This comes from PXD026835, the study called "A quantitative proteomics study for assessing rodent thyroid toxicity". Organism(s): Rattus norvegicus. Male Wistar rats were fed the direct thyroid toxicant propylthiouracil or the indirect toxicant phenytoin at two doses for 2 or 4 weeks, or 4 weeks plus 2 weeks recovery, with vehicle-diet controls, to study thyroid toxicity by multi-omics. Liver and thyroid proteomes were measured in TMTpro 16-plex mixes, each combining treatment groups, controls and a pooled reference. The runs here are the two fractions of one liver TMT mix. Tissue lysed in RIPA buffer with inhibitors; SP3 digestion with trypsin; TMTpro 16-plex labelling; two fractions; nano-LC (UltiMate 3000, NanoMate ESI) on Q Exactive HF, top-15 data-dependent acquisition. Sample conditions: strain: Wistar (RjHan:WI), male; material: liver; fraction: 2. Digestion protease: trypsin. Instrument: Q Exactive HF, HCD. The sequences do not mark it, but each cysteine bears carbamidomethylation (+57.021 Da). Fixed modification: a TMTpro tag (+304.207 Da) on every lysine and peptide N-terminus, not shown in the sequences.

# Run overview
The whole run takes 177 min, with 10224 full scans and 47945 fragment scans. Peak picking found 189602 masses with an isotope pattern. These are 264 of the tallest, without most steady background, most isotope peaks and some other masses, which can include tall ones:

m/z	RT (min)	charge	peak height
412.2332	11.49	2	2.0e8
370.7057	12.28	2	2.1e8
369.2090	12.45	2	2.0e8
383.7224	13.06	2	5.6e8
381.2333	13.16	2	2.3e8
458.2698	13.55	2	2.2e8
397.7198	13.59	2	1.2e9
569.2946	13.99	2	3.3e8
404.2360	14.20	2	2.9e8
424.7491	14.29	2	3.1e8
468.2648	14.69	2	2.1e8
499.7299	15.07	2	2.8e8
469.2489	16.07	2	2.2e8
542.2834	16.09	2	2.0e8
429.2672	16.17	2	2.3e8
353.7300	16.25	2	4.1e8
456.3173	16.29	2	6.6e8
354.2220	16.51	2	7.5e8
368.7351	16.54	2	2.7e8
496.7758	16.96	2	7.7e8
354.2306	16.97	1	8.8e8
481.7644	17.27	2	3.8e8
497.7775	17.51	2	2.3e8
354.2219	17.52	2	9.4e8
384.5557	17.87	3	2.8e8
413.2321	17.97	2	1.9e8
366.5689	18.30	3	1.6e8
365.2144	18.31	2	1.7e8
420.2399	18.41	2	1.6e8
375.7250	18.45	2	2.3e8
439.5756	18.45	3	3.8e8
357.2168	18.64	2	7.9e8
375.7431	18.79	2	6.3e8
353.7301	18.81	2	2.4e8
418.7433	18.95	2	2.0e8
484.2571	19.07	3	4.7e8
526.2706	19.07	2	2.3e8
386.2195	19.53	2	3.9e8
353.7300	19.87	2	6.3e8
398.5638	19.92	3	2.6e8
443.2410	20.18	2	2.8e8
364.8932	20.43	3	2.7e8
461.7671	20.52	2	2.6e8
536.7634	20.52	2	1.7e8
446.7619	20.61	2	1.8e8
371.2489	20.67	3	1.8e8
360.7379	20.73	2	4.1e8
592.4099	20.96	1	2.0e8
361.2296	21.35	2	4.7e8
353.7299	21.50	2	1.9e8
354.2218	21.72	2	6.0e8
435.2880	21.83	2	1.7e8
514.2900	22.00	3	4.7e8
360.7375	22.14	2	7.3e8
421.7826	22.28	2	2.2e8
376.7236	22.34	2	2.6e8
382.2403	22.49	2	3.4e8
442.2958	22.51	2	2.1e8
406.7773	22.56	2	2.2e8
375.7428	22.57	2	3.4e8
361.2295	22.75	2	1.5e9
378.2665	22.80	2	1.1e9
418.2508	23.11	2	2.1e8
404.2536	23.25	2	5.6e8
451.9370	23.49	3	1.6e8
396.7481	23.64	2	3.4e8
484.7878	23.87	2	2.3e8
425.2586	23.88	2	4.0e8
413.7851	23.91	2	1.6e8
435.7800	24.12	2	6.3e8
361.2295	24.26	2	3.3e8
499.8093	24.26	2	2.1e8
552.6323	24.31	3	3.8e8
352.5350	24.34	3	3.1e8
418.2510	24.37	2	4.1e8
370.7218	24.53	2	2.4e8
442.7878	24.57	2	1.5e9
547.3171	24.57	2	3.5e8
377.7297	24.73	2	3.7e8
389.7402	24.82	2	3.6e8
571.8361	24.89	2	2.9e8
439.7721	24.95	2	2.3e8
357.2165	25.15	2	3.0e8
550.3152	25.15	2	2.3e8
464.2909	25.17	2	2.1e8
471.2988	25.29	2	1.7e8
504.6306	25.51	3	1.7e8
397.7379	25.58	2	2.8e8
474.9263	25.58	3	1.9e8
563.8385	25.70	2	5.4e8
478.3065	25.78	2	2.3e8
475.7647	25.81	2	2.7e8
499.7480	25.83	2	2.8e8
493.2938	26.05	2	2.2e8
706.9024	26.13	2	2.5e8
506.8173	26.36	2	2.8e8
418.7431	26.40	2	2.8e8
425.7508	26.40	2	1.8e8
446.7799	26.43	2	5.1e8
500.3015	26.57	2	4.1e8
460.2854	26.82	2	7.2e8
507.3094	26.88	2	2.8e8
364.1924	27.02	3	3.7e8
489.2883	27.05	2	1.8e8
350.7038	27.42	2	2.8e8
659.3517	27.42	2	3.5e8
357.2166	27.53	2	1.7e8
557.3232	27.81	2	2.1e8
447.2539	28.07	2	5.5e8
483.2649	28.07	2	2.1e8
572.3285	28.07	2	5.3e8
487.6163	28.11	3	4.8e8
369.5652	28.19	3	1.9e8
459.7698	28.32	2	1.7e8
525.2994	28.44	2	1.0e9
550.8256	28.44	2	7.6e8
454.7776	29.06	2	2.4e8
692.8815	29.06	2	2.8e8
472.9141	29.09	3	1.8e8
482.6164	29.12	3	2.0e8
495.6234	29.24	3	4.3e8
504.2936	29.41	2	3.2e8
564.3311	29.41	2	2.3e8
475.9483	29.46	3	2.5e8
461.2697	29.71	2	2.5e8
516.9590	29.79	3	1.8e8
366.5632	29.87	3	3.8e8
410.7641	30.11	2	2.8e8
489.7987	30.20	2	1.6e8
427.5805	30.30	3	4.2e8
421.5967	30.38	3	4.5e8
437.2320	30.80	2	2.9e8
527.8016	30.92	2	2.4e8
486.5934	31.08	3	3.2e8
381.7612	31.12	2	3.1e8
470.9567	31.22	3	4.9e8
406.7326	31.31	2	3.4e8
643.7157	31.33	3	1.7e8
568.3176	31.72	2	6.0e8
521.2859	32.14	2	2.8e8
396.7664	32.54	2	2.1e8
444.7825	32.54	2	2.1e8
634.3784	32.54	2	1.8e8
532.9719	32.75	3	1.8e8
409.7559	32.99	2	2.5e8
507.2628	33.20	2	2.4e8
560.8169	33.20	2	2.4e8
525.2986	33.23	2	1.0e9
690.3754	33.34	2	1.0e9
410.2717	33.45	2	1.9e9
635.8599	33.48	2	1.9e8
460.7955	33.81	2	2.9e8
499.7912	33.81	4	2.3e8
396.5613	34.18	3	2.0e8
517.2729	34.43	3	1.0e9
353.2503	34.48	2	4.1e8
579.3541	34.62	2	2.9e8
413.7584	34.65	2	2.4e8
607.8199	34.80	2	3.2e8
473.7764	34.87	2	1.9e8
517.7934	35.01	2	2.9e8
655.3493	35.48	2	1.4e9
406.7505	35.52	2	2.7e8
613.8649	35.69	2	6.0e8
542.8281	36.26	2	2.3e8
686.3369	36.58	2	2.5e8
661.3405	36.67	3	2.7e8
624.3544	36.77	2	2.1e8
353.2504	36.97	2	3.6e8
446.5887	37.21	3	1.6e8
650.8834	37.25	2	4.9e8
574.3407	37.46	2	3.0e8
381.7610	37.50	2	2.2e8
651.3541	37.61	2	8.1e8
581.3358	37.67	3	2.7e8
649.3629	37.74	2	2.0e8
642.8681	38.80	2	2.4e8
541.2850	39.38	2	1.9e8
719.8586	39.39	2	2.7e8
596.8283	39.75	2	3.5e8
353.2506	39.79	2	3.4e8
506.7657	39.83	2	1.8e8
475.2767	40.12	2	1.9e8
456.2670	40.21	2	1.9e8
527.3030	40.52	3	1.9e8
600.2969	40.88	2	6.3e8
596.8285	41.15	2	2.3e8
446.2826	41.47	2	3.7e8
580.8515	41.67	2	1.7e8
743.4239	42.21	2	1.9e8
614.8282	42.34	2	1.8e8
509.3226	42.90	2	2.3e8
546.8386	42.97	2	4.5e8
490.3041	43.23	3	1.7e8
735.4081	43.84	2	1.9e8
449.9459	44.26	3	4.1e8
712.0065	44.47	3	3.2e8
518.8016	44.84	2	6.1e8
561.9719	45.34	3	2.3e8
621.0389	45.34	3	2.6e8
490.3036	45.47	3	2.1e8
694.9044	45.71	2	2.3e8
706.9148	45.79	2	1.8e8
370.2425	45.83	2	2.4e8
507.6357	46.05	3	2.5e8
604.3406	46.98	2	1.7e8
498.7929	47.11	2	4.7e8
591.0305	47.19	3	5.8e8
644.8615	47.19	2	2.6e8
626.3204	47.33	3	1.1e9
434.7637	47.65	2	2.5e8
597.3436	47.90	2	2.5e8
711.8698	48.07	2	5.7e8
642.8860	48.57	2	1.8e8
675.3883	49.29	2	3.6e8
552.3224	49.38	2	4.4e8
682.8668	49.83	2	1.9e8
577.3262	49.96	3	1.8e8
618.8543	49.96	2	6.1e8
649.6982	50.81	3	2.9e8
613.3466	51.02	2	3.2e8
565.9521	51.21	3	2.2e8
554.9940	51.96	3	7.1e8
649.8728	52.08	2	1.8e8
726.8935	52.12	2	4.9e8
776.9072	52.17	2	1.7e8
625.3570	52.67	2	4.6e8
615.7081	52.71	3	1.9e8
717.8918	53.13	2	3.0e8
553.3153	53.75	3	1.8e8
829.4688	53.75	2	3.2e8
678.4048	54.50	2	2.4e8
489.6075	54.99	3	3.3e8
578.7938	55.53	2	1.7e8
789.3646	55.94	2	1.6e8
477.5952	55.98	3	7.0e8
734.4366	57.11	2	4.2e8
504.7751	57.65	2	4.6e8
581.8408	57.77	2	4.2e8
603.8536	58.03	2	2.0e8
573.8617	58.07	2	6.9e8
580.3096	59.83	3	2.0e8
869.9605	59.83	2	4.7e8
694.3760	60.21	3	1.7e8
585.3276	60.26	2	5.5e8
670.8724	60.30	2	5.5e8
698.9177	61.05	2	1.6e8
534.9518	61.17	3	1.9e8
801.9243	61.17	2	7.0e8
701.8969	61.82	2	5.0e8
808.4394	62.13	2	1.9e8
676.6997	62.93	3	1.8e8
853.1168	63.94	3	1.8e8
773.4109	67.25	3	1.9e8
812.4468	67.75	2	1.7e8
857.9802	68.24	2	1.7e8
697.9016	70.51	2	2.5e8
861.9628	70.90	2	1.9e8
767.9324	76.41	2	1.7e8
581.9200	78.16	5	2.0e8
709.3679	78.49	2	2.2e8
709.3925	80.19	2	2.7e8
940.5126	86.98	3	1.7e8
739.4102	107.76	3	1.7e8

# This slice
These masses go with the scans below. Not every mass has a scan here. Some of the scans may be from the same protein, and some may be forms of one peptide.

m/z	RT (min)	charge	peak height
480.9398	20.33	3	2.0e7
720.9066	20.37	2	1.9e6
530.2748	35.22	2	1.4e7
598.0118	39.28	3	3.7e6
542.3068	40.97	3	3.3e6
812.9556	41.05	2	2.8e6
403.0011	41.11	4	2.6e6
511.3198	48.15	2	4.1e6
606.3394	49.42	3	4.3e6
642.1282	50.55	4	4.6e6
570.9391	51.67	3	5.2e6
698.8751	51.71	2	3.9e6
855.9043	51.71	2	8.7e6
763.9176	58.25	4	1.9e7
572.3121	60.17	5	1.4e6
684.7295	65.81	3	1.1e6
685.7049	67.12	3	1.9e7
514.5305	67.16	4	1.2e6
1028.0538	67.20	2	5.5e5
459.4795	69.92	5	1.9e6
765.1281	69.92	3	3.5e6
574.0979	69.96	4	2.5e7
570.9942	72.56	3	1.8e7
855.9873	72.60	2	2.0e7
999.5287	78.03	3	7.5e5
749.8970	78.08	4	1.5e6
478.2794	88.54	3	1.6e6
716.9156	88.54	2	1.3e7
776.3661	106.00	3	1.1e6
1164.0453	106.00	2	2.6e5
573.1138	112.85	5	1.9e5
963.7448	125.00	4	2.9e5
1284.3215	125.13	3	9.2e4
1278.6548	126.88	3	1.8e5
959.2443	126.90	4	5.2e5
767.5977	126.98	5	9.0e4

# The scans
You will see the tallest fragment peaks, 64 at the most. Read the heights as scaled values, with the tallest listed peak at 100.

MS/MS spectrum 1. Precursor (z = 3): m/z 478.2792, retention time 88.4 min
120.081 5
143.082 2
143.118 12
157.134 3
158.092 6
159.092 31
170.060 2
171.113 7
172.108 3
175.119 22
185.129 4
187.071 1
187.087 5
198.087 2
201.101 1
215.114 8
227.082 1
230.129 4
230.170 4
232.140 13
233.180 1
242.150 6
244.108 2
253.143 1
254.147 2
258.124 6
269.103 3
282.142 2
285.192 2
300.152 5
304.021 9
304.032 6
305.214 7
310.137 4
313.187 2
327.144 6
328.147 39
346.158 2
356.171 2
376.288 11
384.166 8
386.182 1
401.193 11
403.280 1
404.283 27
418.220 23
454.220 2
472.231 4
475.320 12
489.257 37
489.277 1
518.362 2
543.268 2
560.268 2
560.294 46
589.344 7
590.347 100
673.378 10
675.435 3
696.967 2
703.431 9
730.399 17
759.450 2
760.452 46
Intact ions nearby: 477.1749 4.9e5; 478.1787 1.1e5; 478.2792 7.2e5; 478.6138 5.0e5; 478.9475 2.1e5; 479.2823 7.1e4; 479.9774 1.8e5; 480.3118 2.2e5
Peak identities: 175.119 -> y1, 232.140 -> y2, 418.220 -> y3, 489.257 -> y4, 560.294 -> y5, 673.378 -> y6, 730.399 -> y7, 404.283 -> b1, 475.320 -> b2, 590.347 -> b3, 703.431 -> b4, 760.452 -> b5, 158.092 -> y1-NH3, 215.114 -> y2-NH3, 401.193 -> y3-NH3, 201.101 -> y3-NH3++, 472.231 -> y4-NH3, 543.268 -> y5-NH3, 376.288 -> a1, 675.435 -> a4, 143.082 -> int AA, 143.118 -> int IG-CO, 157.134 -> int LA-CO, 171.113 -> int IG, 185.129 -> int LA, 187.071 -> int AD, 230.129 -> int AW-CO, 242.150 -> int GLA, 244.108 -> int WG, 258.124 -> int AW, 313.187 -> int GLAA, 386.182 -> int AAWG, 159.092 -> imm. W, 305.214 -> tag ion
Top hit: VADIGLAAWGR
Posterior probability: 0.99
Other possibilities: none
From: Adenosylhomocysteinase (Ahcy, P10760)

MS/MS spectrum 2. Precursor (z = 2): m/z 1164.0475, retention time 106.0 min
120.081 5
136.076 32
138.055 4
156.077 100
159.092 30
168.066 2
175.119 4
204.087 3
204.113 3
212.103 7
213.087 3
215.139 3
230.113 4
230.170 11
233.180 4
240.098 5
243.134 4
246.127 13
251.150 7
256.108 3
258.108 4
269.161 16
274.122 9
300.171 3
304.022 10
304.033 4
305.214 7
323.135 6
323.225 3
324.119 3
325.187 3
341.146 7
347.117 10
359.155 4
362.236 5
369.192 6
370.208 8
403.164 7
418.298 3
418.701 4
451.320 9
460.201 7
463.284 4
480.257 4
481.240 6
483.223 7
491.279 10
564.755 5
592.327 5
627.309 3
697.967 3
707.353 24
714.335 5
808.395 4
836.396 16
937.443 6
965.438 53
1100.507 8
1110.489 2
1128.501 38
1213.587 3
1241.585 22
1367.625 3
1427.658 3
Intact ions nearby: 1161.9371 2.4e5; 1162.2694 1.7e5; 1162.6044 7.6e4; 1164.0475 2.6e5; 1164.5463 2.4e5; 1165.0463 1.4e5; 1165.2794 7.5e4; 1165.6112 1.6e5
Peak identities: 156.077 -> y1, 269.161 -> y2, 370.208 -> y3, 627.309 -> y5, 362.236 -> b1, 491.279 -> b2, 592.327 -> b3, 707.353 -> b4, 836.396 -> b5, 965.438 -> b6, 1128.501 -> b7, 1241.585 -> b8, 1427.658 -> b9, 251.150 -> y2-H2O, 480.257 -> y4-H2O, 481.240 -> y4-NH3, 1110.489 -> b7-H2O, 463.284 -> a2, 808.395 -> a5, 937.443 -> a6, 1100.507 -> a7, 1213.587 -> a8, 212.103 -> int QT-H2O, 215.139 -> int TL, 230.113 -> int QT, 240.098 -> int EQ-H2O, 243.134 -> int IE, 246.127 -> int CI-CO, 258.108 -> int EQ, 274.122 -> int CI, 300.171 -> int LW, 341.146 -> int EQT-H2O, 347.117 -> int WC, 359.155 -> int EQT, 403.164 -> int CIE, 460.201 -> int LWC, 136.076 -> imm. Y, 159.092 -> imm. W, 305.214 -> tag ion
Top hit: GETDEEYLWCIEQTLH
Posterior probability: 0.99
Other possibilities: none
From: Adenosylhomocysteinase (Ahcy, P10760)

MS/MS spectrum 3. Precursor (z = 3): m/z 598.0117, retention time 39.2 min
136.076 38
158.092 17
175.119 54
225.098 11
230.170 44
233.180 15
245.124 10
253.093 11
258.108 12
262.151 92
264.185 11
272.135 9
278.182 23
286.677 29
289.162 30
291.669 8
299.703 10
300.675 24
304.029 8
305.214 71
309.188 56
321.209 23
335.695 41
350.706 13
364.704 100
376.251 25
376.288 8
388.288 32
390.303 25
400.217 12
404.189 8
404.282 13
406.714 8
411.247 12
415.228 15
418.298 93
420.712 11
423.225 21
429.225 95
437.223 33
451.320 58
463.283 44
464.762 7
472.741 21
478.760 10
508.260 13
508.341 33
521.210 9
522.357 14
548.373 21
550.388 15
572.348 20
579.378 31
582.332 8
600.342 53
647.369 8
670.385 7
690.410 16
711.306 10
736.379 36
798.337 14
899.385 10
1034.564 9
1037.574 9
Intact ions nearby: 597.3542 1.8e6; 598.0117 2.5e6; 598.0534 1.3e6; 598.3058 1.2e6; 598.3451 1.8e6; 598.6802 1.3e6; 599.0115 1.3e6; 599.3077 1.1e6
Peak identities: 451.320 -> y1, 522.357 -> y2, 736.379 -> b4, 437.223 -> b5++, 472.741 -> b6++, 508.260 -> b7++, 305.214 -> tag ion
Top hit: STQDHAAAAIAK
Posterior probability: 0.75
Other possibilities: something else (prob. 0.25)
From: Adenosylhomocysteinase (Ahcy, P10760), if the peptide is right

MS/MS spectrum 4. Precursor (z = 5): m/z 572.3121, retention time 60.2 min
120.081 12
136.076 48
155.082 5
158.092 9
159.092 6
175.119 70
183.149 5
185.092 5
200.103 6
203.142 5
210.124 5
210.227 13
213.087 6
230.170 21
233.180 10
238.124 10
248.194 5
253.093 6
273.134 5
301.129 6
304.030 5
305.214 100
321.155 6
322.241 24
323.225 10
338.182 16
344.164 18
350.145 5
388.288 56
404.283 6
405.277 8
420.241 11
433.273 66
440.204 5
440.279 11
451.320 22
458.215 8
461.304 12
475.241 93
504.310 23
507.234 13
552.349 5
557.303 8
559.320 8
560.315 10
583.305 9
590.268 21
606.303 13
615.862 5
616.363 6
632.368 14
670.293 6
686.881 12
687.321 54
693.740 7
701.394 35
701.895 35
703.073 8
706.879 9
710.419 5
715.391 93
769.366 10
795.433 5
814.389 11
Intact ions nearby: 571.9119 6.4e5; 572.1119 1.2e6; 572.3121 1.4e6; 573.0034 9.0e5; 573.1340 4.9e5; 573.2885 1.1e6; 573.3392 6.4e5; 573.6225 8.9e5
Peak identities: 175.119 -> y1, 338.182 -> y2, 475.241 -> y3, 238.124 -> y3++, 590.268 -> y4, 687.321 -> y5, 344.164 -> y5++, 560.315 -> y6++, 433.273 -> b1, 504.310 -> b2, 632.368 -> b3, 795.433 -> b4, 158.092 -> y1-NH3, 321.155 -> y2-NH3, 458.215 -> y3-NH3, 670.293 -> y5-NH3, 405.277 -> a1, 155.082 -> int GP, 185.092 -> int PD-CO, 200.103 -> int AQ, 213.087 -> int PD, 253.093 -> int DH, 273.134 -> int HY-CO, 301.129 -> int HY, 350.145 -> int PDH, 120.081 -> imm. F, 136.076 -> imm. Y, 305.214 -> tag ion
Top hit: QAQYLGM(+15.99)PINGPFKPDHYR selected as M+1
Posterior probability: 0.80
Other possibilities: QAQYLGM(+15.99)PIN(+0.98)GPFKPDHYR (prob. 0.05)
A deamidated peptide is hard to tell from a heavier isotope of the unmodified one.
From: Adenosylhomocysteinase (Ahcy, P10760)

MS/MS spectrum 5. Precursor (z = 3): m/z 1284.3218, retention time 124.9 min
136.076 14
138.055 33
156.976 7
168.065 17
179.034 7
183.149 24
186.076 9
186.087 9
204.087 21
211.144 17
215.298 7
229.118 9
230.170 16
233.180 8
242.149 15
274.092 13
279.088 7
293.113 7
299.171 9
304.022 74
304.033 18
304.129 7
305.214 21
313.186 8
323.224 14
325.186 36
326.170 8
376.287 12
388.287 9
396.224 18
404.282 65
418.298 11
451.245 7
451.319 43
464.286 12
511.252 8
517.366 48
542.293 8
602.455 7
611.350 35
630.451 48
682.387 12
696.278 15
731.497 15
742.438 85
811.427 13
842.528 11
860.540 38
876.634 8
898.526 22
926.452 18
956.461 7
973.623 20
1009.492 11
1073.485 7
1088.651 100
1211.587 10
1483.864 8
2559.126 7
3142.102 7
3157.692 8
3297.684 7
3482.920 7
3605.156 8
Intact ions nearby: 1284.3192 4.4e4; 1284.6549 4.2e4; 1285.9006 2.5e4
Peak identities: 451.319 -> y1, 611.350 -> y2, 682.387 -> y3, 811.427 -> y4, 926.452 -> y5, 1073.485 -> y6, 404.282 -> b1, 517.366 -> b2, 630.451 -> b3, 731.497 -> b4, 860.540 -> b5, 973.623 -> b6, 1088.651 -> b7, 1483.864 -> b11, 1009.492 -> y6-CH4SO, 1211.587 -> y8-CH4SO, 842.528 -> b5-H2O, 376.287 -> a1, 602.455 -> a3, 183.149 -> int PI-CO, 186.087 -> int NA, 211.144 -> int PI, 229.118 -> int ID, 242.149 -> int LQ, 293.113 -> int YE, 299.171 -> int INA, 313.186 -> int ALQ, 325.186 -> int PIN, 326.170 -> int IDP, 396.224 -> int PINA, 136.076 -> imm. Y, 305.214 -> tag ion
Top hit: VIITEIDPINALQAAMEGYEVTTM(+15.99)DEACK selected as M+1
Posterior probability: 0.90
Other possibilities: VIITEIDPINALQAAM(+15.99)EGYEVTTMDEACK selected as M+1 (prob. 0.05)
Positional isomers that this scan does not fully resolve.
From: Adenosylhomocysteinase (Ahcy, P10760)

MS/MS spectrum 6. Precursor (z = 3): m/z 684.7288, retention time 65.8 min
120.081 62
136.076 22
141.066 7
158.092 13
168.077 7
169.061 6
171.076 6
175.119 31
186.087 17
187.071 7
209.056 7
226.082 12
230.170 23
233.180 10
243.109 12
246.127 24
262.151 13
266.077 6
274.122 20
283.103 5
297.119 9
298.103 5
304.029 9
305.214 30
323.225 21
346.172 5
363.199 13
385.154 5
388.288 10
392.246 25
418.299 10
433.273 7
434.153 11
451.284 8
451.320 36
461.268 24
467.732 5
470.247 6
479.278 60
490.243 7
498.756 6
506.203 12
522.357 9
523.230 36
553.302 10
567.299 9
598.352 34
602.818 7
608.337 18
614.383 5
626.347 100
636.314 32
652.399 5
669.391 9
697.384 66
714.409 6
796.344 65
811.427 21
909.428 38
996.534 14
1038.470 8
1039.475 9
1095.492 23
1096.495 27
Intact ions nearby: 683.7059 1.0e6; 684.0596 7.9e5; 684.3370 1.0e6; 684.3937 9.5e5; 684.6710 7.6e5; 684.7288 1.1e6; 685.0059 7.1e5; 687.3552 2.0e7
Peak identities: 451.320 -> y1, 522.357 -> y2, 418.299 -> b1, 652.399 -> b3, 996.534 -> b6, 567.299 -> b7++, 602.818 -> b8++, 120.081 -> imm. F, 305.214 -> tag ion
Top hit: IFSTQDHAAAAIAK
Posterior probability: 0.75
Other possibilities: something else (prob. 0.25)
From: Adenosylhomocysteinase (Ahcy, P10760), if the peptide is right

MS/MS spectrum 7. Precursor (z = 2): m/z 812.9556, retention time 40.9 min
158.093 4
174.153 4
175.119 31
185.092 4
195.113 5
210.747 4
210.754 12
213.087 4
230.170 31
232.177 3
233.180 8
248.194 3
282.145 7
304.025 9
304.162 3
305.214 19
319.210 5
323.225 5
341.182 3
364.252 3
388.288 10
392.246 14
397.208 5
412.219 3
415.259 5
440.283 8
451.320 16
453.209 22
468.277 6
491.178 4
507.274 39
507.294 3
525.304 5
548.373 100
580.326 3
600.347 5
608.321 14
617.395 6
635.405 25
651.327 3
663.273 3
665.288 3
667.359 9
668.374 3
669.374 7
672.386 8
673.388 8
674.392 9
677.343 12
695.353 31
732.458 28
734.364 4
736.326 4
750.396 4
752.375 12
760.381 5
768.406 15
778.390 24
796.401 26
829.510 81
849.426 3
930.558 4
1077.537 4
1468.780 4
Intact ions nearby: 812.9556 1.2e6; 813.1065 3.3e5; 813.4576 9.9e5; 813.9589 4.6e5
Peak identities: 451.320 -> y1, 548.373 -> y2, 635.405 -> y3, 732.458 -> y4, 829.510 -> y5, 415.259 -> y5++, 930.558 -> y6, 392.246 -> b1, 507.274 -> b2, 608.321 -> b3, 695.353 -> b4, 796.401 -> b5, 1077.537 -> b8, 617.395 -> y3-H2O, 677.343 -> b4-H2O, 778.390 -> b5-H2O, 364.252 -> a1, 580.326 -> a3, 667.359 -> a4, 768.406 -> a5, 185.092 -> int PS, 195.113 -> int PP, 282.145 -> int PPS, 305.214 -> tag ion
Top hit: SDTSTPPSPK
Posterior probability: 0.99
Other possibilities: none
From: Calnexin (Canx, P35565)

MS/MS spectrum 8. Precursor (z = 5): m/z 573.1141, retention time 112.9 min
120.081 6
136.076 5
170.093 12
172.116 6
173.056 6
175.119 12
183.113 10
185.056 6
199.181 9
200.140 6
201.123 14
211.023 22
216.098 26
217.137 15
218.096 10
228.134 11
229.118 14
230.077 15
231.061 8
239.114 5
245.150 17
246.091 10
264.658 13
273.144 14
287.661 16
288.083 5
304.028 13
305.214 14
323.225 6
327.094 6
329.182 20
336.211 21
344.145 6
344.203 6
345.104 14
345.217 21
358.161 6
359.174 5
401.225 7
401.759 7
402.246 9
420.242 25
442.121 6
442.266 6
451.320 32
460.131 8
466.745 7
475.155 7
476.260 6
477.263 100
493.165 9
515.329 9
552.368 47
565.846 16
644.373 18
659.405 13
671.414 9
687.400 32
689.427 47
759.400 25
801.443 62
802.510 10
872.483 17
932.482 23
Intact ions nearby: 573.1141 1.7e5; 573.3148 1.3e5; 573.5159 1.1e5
Peak identities: 451.320 -> y1, 552.368 -> y2, 689.427 -> y3, 345.217 -> y3++, 802.510 -> y4, 401.759 -> y4++, 565.846 -> y7++, 420.242 -> b1, 477.263 -> b2, 687.400 -> b4, 801.443 -> b5, 932.482 -> b6, 671.414 -> y3-H2O, 336.211 -> y3-H2O++, 659.405 -> a4, 173.056 -> int DG, 200.140 -> int LN-CO, 201.123 -> int LD-CO, 216.098 -> int TN, 218.096 -> int NM-CO, 228.134 -> int LN, 229.118 -> int LD, 230.077 -> int DGG, 231.061 -> int DD, 239.114 -> int HT, 246.091 -> int NM, 288.083 -> int DDG, 329.182 -> int LTN, 344.145 -> int LDD, 345.104 -> int DDGG, 359.174 -> int LNM, 442.266 -> int LTNL, 305.214 -> tag ion
Top hit: DGPLNMILDDGGDLTNLIHTK selected as M+1
Posterior probability: 0.99
Other possibilities: none
From: Adenosylhomocysteinase (Ahcy, P10760)

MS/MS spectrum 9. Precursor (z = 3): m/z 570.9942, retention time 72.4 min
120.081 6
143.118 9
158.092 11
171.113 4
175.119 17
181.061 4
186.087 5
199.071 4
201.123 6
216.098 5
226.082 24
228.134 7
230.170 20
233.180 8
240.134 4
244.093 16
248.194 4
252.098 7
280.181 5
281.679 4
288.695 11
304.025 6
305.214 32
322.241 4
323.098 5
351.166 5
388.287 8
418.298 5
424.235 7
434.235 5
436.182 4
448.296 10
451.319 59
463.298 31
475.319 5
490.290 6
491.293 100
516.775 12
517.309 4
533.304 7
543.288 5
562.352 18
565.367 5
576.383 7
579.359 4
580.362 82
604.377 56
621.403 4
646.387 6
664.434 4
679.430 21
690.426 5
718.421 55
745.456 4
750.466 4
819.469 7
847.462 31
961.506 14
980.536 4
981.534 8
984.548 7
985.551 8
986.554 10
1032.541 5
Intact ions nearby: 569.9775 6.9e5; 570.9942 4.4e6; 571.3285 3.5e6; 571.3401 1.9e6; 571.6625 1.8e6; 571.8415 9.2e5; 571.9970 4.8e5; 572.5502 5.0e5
Peak identities: 451.319 -> y1, 580.362 -> y2, 679.430 -> y3, 750.466 -> y4, 491.293 -> b1, 604.377 -> b2, 718.421 -> b3, 847.462 -> b4, 961.506 -> b5, 1032.541 -> b6, 562.352 -> y2-H2O, 281.679 -> y2-H2O++, 463.298 -> a1, 576.383 -> a2, 690.426 -> a3, 819.469 -> a4, 143.118 -> int AV-CO, 158.092 -> int NA-CO, 171.113 -> int AV, 186.087 -> int NA, 216.098 -> int NE-CO, 226.082 -> int NE-H2O, 228.134 -> int LN, 244.093 -> int NE, 305.214 -> tag ion
Top hit: WLNENAVEK
Posterior probability: 0.99
Other possibilities: none
From: Adenosylhomocysteinase (Ahcy, P10760)

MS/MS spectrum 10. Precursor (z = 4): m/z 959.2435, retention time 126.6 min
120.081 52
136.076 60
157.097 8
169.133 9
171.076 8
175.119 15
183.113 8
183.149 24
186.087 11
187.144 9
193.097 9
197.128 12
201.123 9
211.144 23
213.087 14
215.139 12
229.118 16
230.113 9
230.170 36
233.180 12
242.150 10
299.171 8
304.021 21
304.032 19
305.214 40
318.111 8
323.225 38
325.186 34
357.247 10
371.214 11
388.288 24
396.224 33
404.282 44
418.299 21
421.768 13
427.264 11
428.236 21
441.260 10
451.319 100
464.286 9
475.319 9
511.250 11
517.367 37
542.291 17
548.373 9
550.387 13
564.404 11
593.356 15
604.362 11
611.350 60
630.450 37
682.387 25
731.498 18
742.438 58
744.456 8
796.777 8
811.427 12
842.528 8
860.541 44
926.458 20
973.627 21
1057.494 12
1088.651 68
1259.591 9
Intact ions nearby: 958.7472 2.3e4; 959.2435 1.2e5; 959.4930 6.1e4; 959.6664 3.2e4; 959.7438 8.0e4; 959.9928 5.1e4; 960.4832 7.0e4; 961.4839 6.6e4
Peak identities: 451.319 -> y1, 611.350 -> y2, 682.387 -> y3, 811.427 -> y4, 926.458 -> y5, 1057.494 -> y6, 1259.591 -> y8, 404.282 -> b1, 517.367 -> b2, 630.450 -> b3, 731.498 -> b4, 860.541 -> b5, 973.627 -> b6, 1088.651 -> b7, 842.528 -> b5-H2O, 183.113 -> int VT-H2O, 183.149 -> int PI-CO, 186.087 -> int NA, 187.144 -> int IT-CO, 197.128 -> int IT-H2O, 201.123 -> int VT, 211.144 -> int PI, 213.087 -> int DP, 215.139 -> int IT, 229.118 -> int ID, 242.150 -> int LQ, 299.171 -> int INA, 318.111 -> int MEG, 325.186 -> int PIN, 396.224 -> int PINA, 136.076 -> imm. Y, 305.214 -> tag ion
Top hit: VIITEIDPINALQAAMEGYEVTTMDEACK
Posterior probability: 0.99
Other possibilities: none
From: Adenosylhomocysteinase (Ahcy, P10760)

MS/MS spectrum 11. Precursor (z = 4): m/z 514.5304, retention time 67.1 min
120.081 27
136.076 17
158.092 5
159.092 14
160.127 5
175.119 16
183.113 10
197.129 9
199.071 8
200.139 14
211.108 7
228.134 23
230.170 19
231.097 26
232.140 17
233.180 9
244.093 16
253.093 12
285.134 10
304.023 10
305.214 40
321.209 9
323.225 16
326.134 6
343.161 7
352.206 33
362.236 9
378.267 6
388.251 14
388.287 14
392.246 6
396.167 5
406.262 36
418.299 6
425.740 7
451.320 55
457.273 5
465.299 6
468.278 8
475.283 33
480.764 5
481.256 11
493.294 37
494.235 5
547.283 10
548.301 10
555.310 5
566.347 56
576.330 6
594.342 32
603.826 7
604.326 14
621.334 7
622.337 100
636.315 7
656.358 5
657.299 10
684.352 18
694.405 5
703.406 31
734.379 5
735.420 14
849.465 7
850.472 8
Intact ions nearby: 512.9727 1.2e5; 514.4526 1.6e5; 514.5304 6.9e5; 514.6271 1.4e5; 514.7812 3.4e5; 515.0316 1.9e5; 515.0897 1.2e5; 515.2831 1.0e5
Peak identities: 451.320 -> y1, 566.347 -> y2, 703.406 -> y3, 352.206 -> y3++, 850.472 -> y4, 425.740 -> y4++, 547.283 -> y6++, 603.826 -> y7++, 406.262 -> b1, 493.294 -> b2, 622.337 -> b3, 735.420 -> b4, 849.465 -> b5, 480.764 -> y5-H2O++, 481.256 -> y5-NH3++, 475.283 -> b2-H2O, 604.326 -> b3-H2O, 378.267 -> a1, 465.299 -> a2, 594.342 -> a3, 200.139 -> int LN-CO, 228.134 -> int LN, 244.093 -> int DQ, 253.093 -> int HD, 285.134 -> int FH, 343.161 -> int NLD, 120.081 -> imm. F, 305.214 -> tag ion
Top hit: TSELNLDQFHDK
Posterior probability: 0.99
Other possibilities: none
From: Calnexin (Canx, P35565)

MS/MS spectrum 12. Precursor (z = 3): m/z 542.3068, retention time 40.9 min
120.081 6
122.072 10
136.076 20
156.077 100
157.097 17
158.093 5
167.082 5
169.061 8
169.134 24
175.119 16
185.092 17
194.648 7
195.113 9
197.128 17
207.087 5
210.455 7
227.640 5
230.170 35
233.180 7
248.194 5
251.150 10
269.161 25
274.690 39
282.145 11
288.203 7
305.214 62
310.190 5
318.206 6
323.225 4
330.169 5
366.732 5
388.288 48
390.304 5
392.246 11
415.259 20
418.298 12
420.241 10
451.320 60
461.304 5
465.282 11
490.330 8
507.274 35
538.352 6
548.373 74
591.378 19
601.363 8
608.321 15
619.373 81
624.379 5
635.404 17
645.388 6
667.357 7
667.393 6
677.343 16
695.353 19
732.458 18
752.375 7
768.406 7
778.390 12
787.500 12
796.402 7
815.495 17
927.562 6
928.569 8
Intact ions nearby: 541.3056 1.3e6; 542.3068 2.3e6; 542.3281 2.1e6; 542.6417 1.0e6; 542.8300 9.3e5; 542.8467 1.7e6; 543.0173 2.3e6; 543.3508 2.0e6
Same neutral mass as scan 7, in a different charge state and at about the same time. Shared peaks include that scan's b3, b4, b5, y1, y2, y3, y4 and y5++.
Peak identities: 451.320 -> y1, 548.373 -> y2, 274.690 -> y2++, 635.404 -> y3, 318.206 -> y3++, 732.458 -> y4, 366.732 -> y4++, 415.259 -> y5++, 392.246 -> b1, 507.274 -> b2, 608.321 -> b3, 695.353 -> b4, 796.402 -> b5, 677.343 -> b4-H2O, 778.390 -> b5-H2O, 667.357 -> a4, 768.406 -> a5, 282.145 -> int PPS, 305.214 -> tag ion
Top hit: SDTSTPPSPK
Posterior probability: 0.99
Other possibilities: none
From: Calnexin (Canx, P35565)

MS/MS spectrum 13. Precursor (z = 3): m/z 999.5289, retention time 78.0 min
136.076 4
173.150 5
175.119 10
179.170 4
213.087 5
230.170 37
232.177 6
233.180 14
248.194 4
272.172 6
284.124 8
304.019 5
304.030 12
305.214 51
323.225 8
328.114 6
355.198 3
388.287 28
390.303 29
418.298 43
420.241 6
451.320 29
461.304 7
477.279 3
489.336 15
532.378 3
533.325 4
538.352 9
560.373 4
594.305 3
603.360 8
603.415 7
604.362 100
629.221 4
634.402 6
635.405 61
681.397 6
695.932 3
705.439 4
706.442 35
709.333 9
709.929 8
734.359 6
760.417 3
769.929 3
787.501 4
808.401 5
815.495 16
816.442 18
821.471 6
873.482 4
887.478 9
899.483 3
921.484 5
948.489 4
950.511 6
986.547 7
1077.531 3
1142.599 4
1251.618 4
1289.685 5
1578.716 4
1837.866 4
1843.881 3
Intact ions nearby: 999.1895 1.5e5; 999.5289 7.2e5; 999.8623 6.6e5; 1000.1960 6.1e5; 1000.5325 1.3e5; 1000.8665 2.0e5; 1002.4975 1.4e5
Peak identities: 451.320 -> y1, 538.352 -> y2, 635.405 -> y3, 706.442 -> y4, 821.471 -> y5, 950.511 -> y6, 1251.618 -> y8, 1578.716 -> y11, 418.298 -> b1, 489.336 -> b2, 604.362 -> b3, 816.442 -> b5, 887.478 -> b6, 986.547 -> b7, 709.929 -> b8++, 873.482 -> b11++, 390.303 -> a1, 213.087 -> int DP, 284.124 -> int ADP, 328.114 -> int DPD, 532.378 -> int VK, 603.415 -> int AVK, 629.221 -> int PDDWD, 760.417 -> int KPDD, 815.495 -> int PDAVK, 305.214 -> tag ion
Top hit: IADPDAVKPDDWDEDAPSK
Posterior probability: 0.99
Other possibilities: none
From: Calnexin (Canx, P35565)

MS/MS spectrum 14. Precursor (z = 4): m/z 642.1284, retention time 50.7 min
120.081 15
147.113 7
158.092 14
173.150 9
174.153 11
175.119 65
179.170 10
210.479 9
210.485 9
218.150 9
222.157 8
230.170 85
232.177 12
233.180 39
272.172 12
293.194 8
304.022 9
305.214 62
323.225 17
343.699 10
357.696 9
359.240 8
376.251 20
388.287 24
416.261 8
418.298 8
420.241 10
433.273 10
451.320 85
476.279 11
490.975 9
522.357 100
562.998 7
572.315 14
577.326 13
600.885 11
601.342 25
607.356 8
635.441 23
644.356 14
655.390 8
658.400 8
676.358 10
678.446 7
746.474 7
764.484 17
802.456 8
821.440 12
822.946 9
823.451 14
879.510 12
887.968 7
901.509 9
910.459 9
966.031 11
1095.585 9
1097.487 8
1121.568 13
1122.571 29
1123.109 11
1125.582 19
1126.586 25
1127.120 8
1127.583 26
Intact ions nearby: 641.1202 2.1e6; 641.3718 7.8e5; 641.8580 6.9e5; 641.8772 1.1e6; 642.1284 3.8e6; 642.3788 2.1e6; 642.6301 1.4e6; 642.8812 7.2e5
Peak identities: 451.320 -> y1, 522.357 -> y2, 635.441 -> y3, 764.484 -> y4, 879.510 -> y5, 1095.585 -> y7, 376.251 -> b1, 678.446 -> b4++, 490.975 -> b5+++, 562.998 -> b7+++, 901.509 -> b8++, 601.342 -> b8+++, 966.031 -> b9++, 644.356 -> b9+++, 746.474 -> y4-H2O, 305.214 -> tag ion
Top hit: AKKDDTDDEIAK
Posterior probability: 0.99
Other possibilities: none
From: Calnexin (Canx, P35565)

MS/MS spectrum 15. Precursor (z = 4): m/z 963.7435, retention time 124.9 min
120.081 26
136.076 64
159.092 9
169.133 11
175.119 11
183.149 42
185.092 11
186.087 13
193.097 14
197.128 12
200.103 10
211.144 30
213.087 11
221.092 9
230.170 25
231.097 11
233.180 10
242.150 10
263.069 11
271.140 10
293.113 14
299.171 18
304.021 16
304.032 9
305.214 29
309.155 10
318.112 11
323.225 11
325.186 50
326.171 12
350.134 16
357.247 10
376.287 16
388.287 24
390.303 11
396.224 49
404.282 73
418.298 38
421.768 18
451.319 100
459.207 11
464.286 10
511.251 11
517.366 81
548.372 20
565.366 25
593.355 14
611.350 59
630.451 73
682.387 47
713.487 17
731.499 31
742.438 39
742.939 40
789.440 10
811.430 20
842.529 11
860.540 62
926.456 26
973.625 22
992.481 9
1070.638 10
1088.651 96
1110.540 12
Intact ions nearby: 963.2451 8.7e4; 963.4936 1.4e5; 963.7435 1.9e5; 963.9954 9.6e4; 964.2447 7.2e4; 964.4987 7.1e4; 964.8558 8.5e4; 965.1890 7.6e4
Peak identities: 451.319 -> y1, 611.350 -> y2, 682.387 -> y3, 811.430 -> y4, 926.456 -> y5, 404.282 -> b1, 517.366 -> b2, 630.451 -> b3, 731.499 -> b4, 860.540 -> b5, 973.625 -> b6, 1088.651 -> b7, 1110.540 -> y7-CH4SO, 713.487 -> b4-H2O, 842.529 -> b5-H2O, 1070.638 -> b7-H2O, 376.287 -> a1, 183.149 -> int PI-CO, 185.092 -> int DP-CO, 186.087 -> int NA, 193.097 -> int GY-CO, 200.103 -> int QA, 211.144 -> int PI, 213.087 -> int DP, 221.092 -> int GY, 231.097 -> int TE, 242.150 -> int LQ, 263.069 -> int M(+15.99)D, 271.140 -> int QAA, 293.113 -> int YE, 299.171 -> int INA, 318.112 -> int MEG, 325.186 -> int PIN, 326.171 -> int IDP, 350.134 -> int EGY, 396.224 -> int PINA, 459.207 -> int TEID, 136.076 -> imm. Y, 305.214 -> tag ion
Top hit: VIITEIDPINALQAAMEGYEVTTM(+15.99)DEACK selected as M+2
Posterior probability: 0.60
Other possibilities: VIITEIDPINALQAAM(+15.99)EGYEVTTMDEACK selected as M+2 (prob. 0.30)
Positional isomers that this scan does not fully resolve.
From: Adenosylhomocysteinase (Ahcy, P10760)

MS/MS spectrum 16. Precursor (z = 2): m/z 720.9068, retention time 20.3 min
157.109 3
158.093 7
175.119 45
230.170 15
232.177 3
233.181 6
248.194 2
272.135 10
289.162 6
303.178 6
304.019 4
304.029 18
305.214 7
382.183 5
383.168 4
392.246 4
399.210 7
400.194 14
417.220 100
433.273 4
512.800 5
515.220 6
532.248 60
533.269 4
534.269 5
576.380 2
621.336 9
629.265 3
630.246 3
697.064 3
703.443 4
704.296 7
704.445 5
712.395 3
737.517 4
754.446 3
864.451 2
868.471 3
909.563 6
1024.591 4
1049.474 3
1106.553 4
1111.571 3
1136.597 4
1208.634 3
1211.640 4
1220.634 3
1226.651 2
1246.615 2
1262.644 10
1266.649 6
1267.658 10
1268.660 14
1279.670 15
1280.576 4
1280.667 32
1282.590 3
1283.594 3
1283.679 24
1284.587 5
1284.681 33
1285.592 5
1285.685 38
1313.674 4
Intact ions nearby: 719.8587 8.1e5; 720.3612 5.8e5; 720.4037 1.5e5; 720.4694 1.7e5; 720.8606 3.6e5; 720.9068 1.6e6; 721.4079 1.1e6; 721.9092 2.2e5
Peak identities: 175.119 -> y1, 289.162 -> y2, 417.220 -> y3, 532.248 -> y4, 704.296 -> y6, 737.517 -> b1, 909.563 -> b3, 1024.591 -> b4, 512.800 -> b4++, 157.109 -> y1-H2O, 158.093 -> y1-NH3, 272.135 -> y2-NH3, 399.210 -> y3-H2O, 400.194 -> y3-NH3, 515.220 -> y4-NH3, 629.265 -> y5-H2O, 630.246 -> y5-NH3, 712.395 -> parent-NH3++, 305.214 -> tag ion
Top hit: KGDDQNR
Posterior probability: 0.99
Other possibilities: none
From: T-complex protein 1 subunit gamma (Cct3, Q6P502)

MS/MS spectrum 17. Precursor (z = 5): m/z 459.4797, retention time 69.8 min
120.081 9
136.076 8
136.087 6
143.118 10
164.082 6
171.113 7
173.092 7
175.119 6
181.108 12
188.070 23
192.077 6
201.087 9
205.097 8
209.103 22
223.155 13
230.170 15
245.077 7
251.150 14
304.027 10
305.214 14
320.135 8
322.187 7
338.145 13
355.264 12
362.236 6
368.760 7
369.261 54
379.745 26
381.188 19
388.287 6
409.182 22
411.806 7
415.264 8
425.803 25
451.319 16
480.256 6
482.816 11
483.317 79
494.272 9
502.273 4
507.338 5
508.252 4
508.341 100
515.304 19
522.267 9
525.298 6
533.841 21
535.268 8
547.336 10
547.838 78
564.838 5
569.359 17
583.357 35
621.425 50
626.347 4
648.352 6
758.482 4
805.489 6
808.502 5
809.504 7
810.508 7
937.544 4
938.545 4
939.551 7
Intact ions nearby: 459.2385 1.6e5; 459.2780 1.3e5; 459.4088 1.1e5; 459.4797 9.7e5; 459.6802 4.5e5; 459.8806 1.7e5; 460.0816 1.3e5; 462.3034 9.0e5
Peak identities: 451.319 -> y1, 508.341 -> y2, 621.425 -> y3, 758.482 -> y4, 379.745 -> y4++, 415.264 -> y5++, 515.304 -> y7++, 564.838 -> y8++, 369.261 -> b1++, 425.803 -> b2++, 483.317 -> b3++, 547.838 -> b4++, 583.357 -> b5++, 143.118 -> int AV-CO, 171.113 -> int AV, 173.092 -> int EA-CO, 181.108 -> int AH-CO, 201.087 -> int EA, 209.103 -> int AH, 223.155 -> int HL-CO, 245.077 -> int DE, 251.150 -> int HL, 320.135 -> int EAH-H2O, 322.187 -> int AHL, 338.145 -> int EAH, 409.182 -> int AEAH, 305.214 -> tag ion
Top hit: KLDEAVAEAHLGK
Posterior probability: 0.99
Other possibilities: none
From: Adenosylhomocysteinase (Ahcy, P10760)

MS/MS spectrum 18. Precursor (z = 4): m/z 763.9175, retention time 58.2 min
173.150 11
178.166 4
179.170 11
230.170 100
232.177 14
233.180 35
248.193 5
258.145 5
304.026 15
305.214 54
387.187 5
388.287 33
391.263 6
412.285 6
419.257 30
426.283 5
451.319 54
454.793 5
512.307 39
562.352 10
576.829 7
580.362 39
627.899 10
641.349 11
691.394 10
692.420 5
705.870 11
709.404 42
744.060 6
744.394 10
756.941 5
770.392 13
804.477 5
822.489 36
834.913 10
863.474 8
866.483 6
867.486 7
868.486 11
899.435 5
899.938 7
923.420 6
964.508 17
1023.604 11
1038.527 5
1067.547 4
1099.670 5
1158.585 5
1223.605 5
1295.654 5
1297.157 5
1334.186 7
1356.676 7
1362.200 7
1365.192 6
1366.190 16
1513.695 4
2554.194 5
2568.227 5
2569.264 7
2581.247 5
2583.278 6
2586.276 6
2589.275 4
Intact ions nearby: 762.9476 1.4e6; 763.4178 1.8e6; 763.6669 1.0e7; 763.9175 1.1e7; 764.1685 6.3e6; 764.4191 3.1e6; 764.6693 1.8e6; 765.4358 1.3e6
Peak identities: 451.319 -> y1, 580.362 -> y2, 709.404 -> y3, 822.489 -> y4, 627.899 -> y5++, 692.420 -> y6++, 756.941 -> y7++, 419.257 -> b1, 426.283 -> b2++, 454.793 -> b3++, 1023.604 -> b4, 512.307 -> b4++, 576.829 -> b5++, 641.349 -> b6++, 705.870 -> b7++, 770.392 -> b8++, 834.913 -> b9++, 899.435 -> b10++, 744.060 -> b11+++, 562.352 -> y2-H2O, 691.394 -> y3-H2O, 804.477 -> y4-H2O, 391.263 -> a1, 305.214 -> tag ion, 744.394 -> b11+++ isotope, 899.938 -> b10++ isotope
Top hit: NKGDEEEEEEKLEEK selected as M+1
Posterior probability: 0.99
Other possibilities: none
From: Calnexin (Canx, P35565)

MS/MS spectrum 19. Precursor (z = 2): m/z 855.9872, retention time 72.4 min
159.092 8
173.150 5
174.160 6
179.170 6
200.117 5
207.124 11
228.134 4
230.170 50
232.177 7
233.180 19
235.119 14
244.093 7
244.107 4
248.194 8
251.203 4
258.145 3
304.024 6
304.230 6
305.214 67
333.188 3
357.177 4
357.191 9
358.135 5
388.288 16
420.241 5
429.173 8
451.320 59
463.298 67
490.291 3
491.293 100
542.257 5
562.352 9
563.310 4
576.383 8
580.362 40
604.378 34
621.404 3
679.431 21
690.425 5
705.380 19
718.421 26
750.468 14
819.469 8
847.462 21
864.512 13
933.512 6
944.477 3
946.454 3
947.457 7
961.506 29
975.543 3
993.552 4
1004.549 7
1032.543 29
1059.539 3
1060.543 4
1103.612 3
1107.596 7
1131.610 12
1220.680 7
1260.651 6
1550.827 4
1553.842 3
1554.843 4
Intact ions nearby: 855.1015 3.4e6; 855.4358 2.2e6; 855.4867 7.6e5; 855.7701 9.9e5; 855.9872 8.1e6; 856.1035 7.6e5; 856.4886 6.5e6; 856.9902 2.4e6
Same neutral mass as scan 9, at another charge and at about the same time. Shared peaks include scan 9's b3, b4, b5, b6, y1, y2, y3 and y4.
Peak identities: 451.320 -> y1, 580.362 -> y2, 679.431 -> y3, 750.468 -> y4, 864.512 -> y5, 993.552 -> y6, 1107.596 -> y7, 1220.680 -> y8, 491.293 -> b1, 604.378 -> b2, 718.421 -> b3, 847.462 -> b4, 961.506 -> b5, 1032.543 -> b6, 1131.610 -> b7, 1260.651 -> b8, 562.352 -> y2-H2O, 975.543 -> y6-H2O, 944.477 -> b5-NH3, 463.298 -> a1, 576.383 -> a2, 690.425 -> a3, 819.469 -> a4, 933.512 -> a5, 1004.549 -> a6, 1103.612 -> a7, 228.134 -> int LN, 244.093 -> int NE, 357.177 -> int LNE, 358.135 -> int NEN, 429.173 -> int NENA, 159.092 -> imm. W, 305.214 -> tag ion
Top hit: WLNENAVEK
Posterior probability: 0.99
Other possibilities: none
From: Adenosylhomocysteinase (Ahcy, P10760)

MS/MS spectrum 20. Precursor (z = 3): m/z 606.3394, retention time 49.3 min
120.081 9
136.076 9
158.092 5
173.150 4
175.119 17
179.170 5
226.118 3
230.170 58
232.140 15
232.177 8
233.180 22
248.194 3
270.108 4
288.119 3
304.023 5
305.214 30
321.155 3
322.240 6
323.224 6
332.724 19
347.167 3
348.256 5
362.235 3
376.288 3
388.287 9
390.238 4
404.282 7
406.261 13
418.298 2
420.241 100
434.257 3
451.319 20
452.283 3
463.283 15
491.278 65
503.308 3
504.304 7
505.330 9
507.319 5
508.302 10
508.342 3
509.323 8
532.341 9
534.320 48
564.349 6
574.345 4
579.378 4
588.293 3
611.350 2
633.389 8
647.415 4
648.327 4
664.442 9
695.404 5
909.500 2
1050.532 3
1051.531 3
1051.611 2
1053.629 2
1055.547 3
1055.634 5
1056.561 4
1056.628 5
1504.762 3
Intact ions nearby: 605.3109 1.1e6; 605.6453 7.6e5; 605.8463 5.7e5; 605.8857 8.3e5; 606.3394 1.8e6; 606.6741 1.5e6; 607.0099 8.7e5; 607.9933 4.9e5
Peak identities: 451.319 -> y1, 664.442 -> y3, 332.724 -> y3++, 390.238 -> y4++, 406.261 -> b1, 505.330 -> b2, 633.389 -> b3, 909.500 -> b5, 647.415 -> y3-NH3, 648.327 -> y8-NH3++, 120.081 -> imm. F, 305.214 -> tag ion
Top hit: TVQFEEN(+0.98)GRK
Posterior probability: 0.85
Other possibilities: something else (prob. 0.15)
From: T-complex protein 1 subunit gamma (Cct3, Q6P502)

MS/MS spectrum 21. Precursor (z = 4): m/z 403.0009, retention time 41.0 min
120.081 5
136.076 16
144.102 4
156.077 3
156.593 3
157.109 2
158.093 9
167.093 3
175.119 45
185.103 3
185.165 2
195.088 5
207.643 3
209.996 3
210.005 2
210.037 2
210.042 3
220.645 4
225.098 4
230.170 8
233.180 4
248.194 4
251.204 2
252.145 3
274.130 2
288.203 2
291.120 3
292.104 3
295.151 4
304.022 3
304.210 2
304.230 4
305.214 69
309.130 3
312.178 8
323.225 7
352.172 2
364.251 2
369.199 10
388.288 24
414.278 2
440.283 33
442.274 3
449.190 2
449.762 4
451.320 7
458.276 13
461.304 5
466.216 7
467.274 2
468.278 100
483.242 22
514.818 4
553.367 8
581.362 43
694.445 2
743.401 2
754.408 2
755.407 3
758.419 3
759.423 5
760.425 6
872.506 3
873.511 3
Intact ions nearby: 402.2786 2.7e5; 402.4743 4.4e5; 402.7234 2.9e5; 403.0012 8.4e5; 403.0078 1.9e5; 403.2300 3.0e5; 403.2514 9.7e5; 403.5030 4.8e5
Peak identities: 175.119 -> y1, 312.178 -> y2, 156.593 -> y2++, 369.199 -> y3, 185.103 -> y3++, 483.242 -> y4, 458.276 -> y5++, 514.818 -> y6++, 468.278 -> b1, 581.362 -> b2, 694.445 -> b3, 157.109 -> y1-H2O, 158.093 -> y1-NH3, 295.151 -> y2-NH3, 352.172 -> y3-NH3, 466.216 -> y4-NH3, 449.762 -> y5-NH3++, 440.283 -> a1, 553.367 -> a2, 167.093 -> int GH-CO, 195.088 -> int GH, 309.130 -> int NGH, 136.076 -> imm. Y, 305.214 -> tag ion
Top hit: YLLKNGHR
Posterior probability: 0.99
Other possibilities: none
From: Adenosylhomocysteinase (Ahcy, P10760)

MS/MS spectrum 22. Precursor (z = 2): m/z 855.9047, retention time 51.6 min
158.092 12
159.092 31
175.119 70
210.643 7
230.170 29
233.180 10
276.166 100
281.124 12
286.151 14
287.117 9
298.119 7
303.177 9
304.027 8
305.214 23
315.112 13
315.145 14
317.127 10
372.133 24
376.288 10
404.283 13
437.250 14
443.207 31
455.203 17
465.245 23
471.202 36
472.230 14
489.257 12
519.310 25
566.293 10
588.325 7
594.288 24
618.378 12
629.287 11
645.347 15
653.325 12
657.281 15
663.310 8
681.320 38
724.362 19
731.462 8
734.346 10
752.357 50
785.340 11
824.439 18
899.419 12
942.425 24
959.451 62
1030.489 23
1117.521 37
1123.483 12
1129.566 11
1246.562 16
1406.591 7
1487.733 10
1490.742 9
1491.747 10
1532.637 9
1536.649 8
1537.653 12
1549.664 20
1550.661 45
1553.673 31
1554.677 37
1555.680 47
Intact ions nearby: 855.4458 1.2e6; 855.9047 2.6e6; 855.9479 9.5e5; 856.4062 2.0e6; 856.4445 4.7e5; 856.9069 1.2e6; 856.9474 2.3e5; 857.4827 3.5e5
Peak identities: 175.119 -> y1, 303.177 -> y2, 489.257 -> y3, 588.325 -> y4, 645.347 -> y5, 959.451 -> y8, 1030.489 -> y9, 1117.521 -> y10, 1246.562 -> y11, 465.245 -> b1, 594.288 -> b2, 681.320 -> b3, 752.357 -> b4, 1123.483 -> b8, 158.092 -> y1-NH3, 286.151 -> y2-NH3, 472.230 -> y3-NH3, 942.425 -> y8-NH3, 663.310 -> b3-H2O, 734.346 -> b4-H2O, 437.250 -> a1, 566.293 -> a2, 653.325 -> a3, 724.362 -> a4, 315.112 -> int PGC, 315.145 -> int WQ, 317.127 -> int CGV, 372.133 -> int PGCG, 471.202 -> int PGCGV, 657.281 -> int PGCGVW, 159.092 -> imm. W, 305.214 -> tag ion
Top hit: CESAPGCGVWQR
Posterior probability: 0.99
Other possibilities: none
From: Calnexin (Canx, P35565)

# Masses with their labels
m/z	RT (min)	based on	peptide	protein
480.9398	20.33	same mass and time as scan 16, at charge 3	KGDDQNR	Cct3
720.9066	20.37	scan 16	KGDDQNR	Cct3
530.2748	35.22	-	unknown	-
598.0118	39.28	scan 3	STQDHAAAAIAK (uncertain)	Ahcy, if the peptide is right
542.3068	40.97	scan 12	SDTSTPPSPK	Canx
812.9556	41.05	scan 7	SDTSTPPSPK	Canx
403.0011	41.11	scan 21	YLLKNGHR	Ahcy
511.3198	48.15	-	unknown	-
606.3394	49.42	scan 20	TVQFEEN(+0.98)GRK	Cct3
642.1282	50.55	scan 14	AKKDDTDDEIAK	Canx
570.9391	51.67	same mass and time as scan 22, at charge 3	CESAPGCGVWQR	Canx
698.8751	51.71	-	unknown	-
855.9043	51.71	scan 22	CESAPGCGVWQR	Canx
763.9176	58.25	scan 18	NKGDEEEEEEKLEEK selected as M+1	Canx
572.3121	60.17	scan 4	QAQYLGM(+15.99)PINGPFKPDHYR selected as M+1 (uncertain)	Ahcy
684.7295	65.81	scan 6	IFSTQDHAAAAIAK (uncertain)	Ahcy, if the peptide is right
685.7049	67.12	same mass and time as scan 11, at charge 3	TSELNLDQFHDK	Canx
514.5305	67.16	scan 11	TSELNLDQFHDK	Canx
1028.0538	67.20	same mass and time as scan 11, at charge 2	TSELNLDQFHDK	Canx
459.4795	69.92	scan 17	KLDEAVAEAHLGK	Ahcy
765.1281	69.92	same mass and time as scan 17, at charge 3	KLDEAVAEAHLGK	Ahcy
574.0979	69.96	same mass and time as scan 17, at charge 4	KLDEAVAEAHLGK	Ahcy
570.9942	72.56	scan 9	WLNENAVEK	Ahcy
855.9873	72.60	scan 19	WLNENAVEK	Ahcy
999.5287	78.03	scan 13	IADPDAVKPDDWDEDAPSK	Canx
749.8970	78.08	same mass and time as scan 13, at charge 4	IADPDAVKPDDWDEDAPSK	Canx
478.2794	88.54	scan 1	VADIGLAAWGR	Ahcy
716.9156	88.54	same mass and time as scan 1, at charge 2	VADIGLAAWGR	Ahcy
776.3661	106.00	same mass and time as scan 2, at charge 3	GETDEEYLWCIEQTLH	Ahcy
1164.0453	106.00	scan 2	GETDEEYLWCIEQTLH	Ahcy
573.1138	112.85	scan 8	DGPLNMILDDGGDLTNLIHTK selected as M+1	Ahcy
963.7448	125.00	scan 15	VIITEIDPINALQAAMEGYEVTTM(+15.99)DEACK selected as M+2 (site uncertain)	Ahcy
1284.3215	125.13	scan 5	VIITEIDPINALQAAMEGYEVTTM(+15.99)DEACK selected as M+1 (site uncertain)	Ahcy
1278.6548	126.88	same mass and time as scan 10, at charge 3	VIITEIDPINALQAAMEGYEVTTMDEACK	Ahcy
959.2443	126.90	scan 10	VIITEIDPINALQAAMEGYEVTTMDEACK	Ahcy
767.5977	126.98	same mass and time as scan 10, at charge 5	VIITEIDPINALQAAMEGYEVTTMDEACK	Ahcy

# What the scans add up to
- Scans 1, 2, 4, 5, 8, 9, 10, 15, 17, 19 and 21: 8 peptides of Adenosylhomocysteinase (Ahcy, P10760). These scans cover residues 9-19, 104-119, 122-142, 239-267, 310-318, 328-335, 389-401 and 413-431 of its 432 residues. Scans 3 and 6 may belong here too.
- Scans 7, 11, 12, 13, 14, 18 and 22: 6 peptides of Calnexin (Canx, P35565). These scans cover residues 49-58, 89-100, 172-183, 294-312, 361-372 and 536-550 of its 591 residues.
- Scans 16 and 20: 2 peptides of T-complex protein 1 subunit gamma (Cct3, Q6P502). These scans cover residues 182-191 and 529-535 of its 545 residues.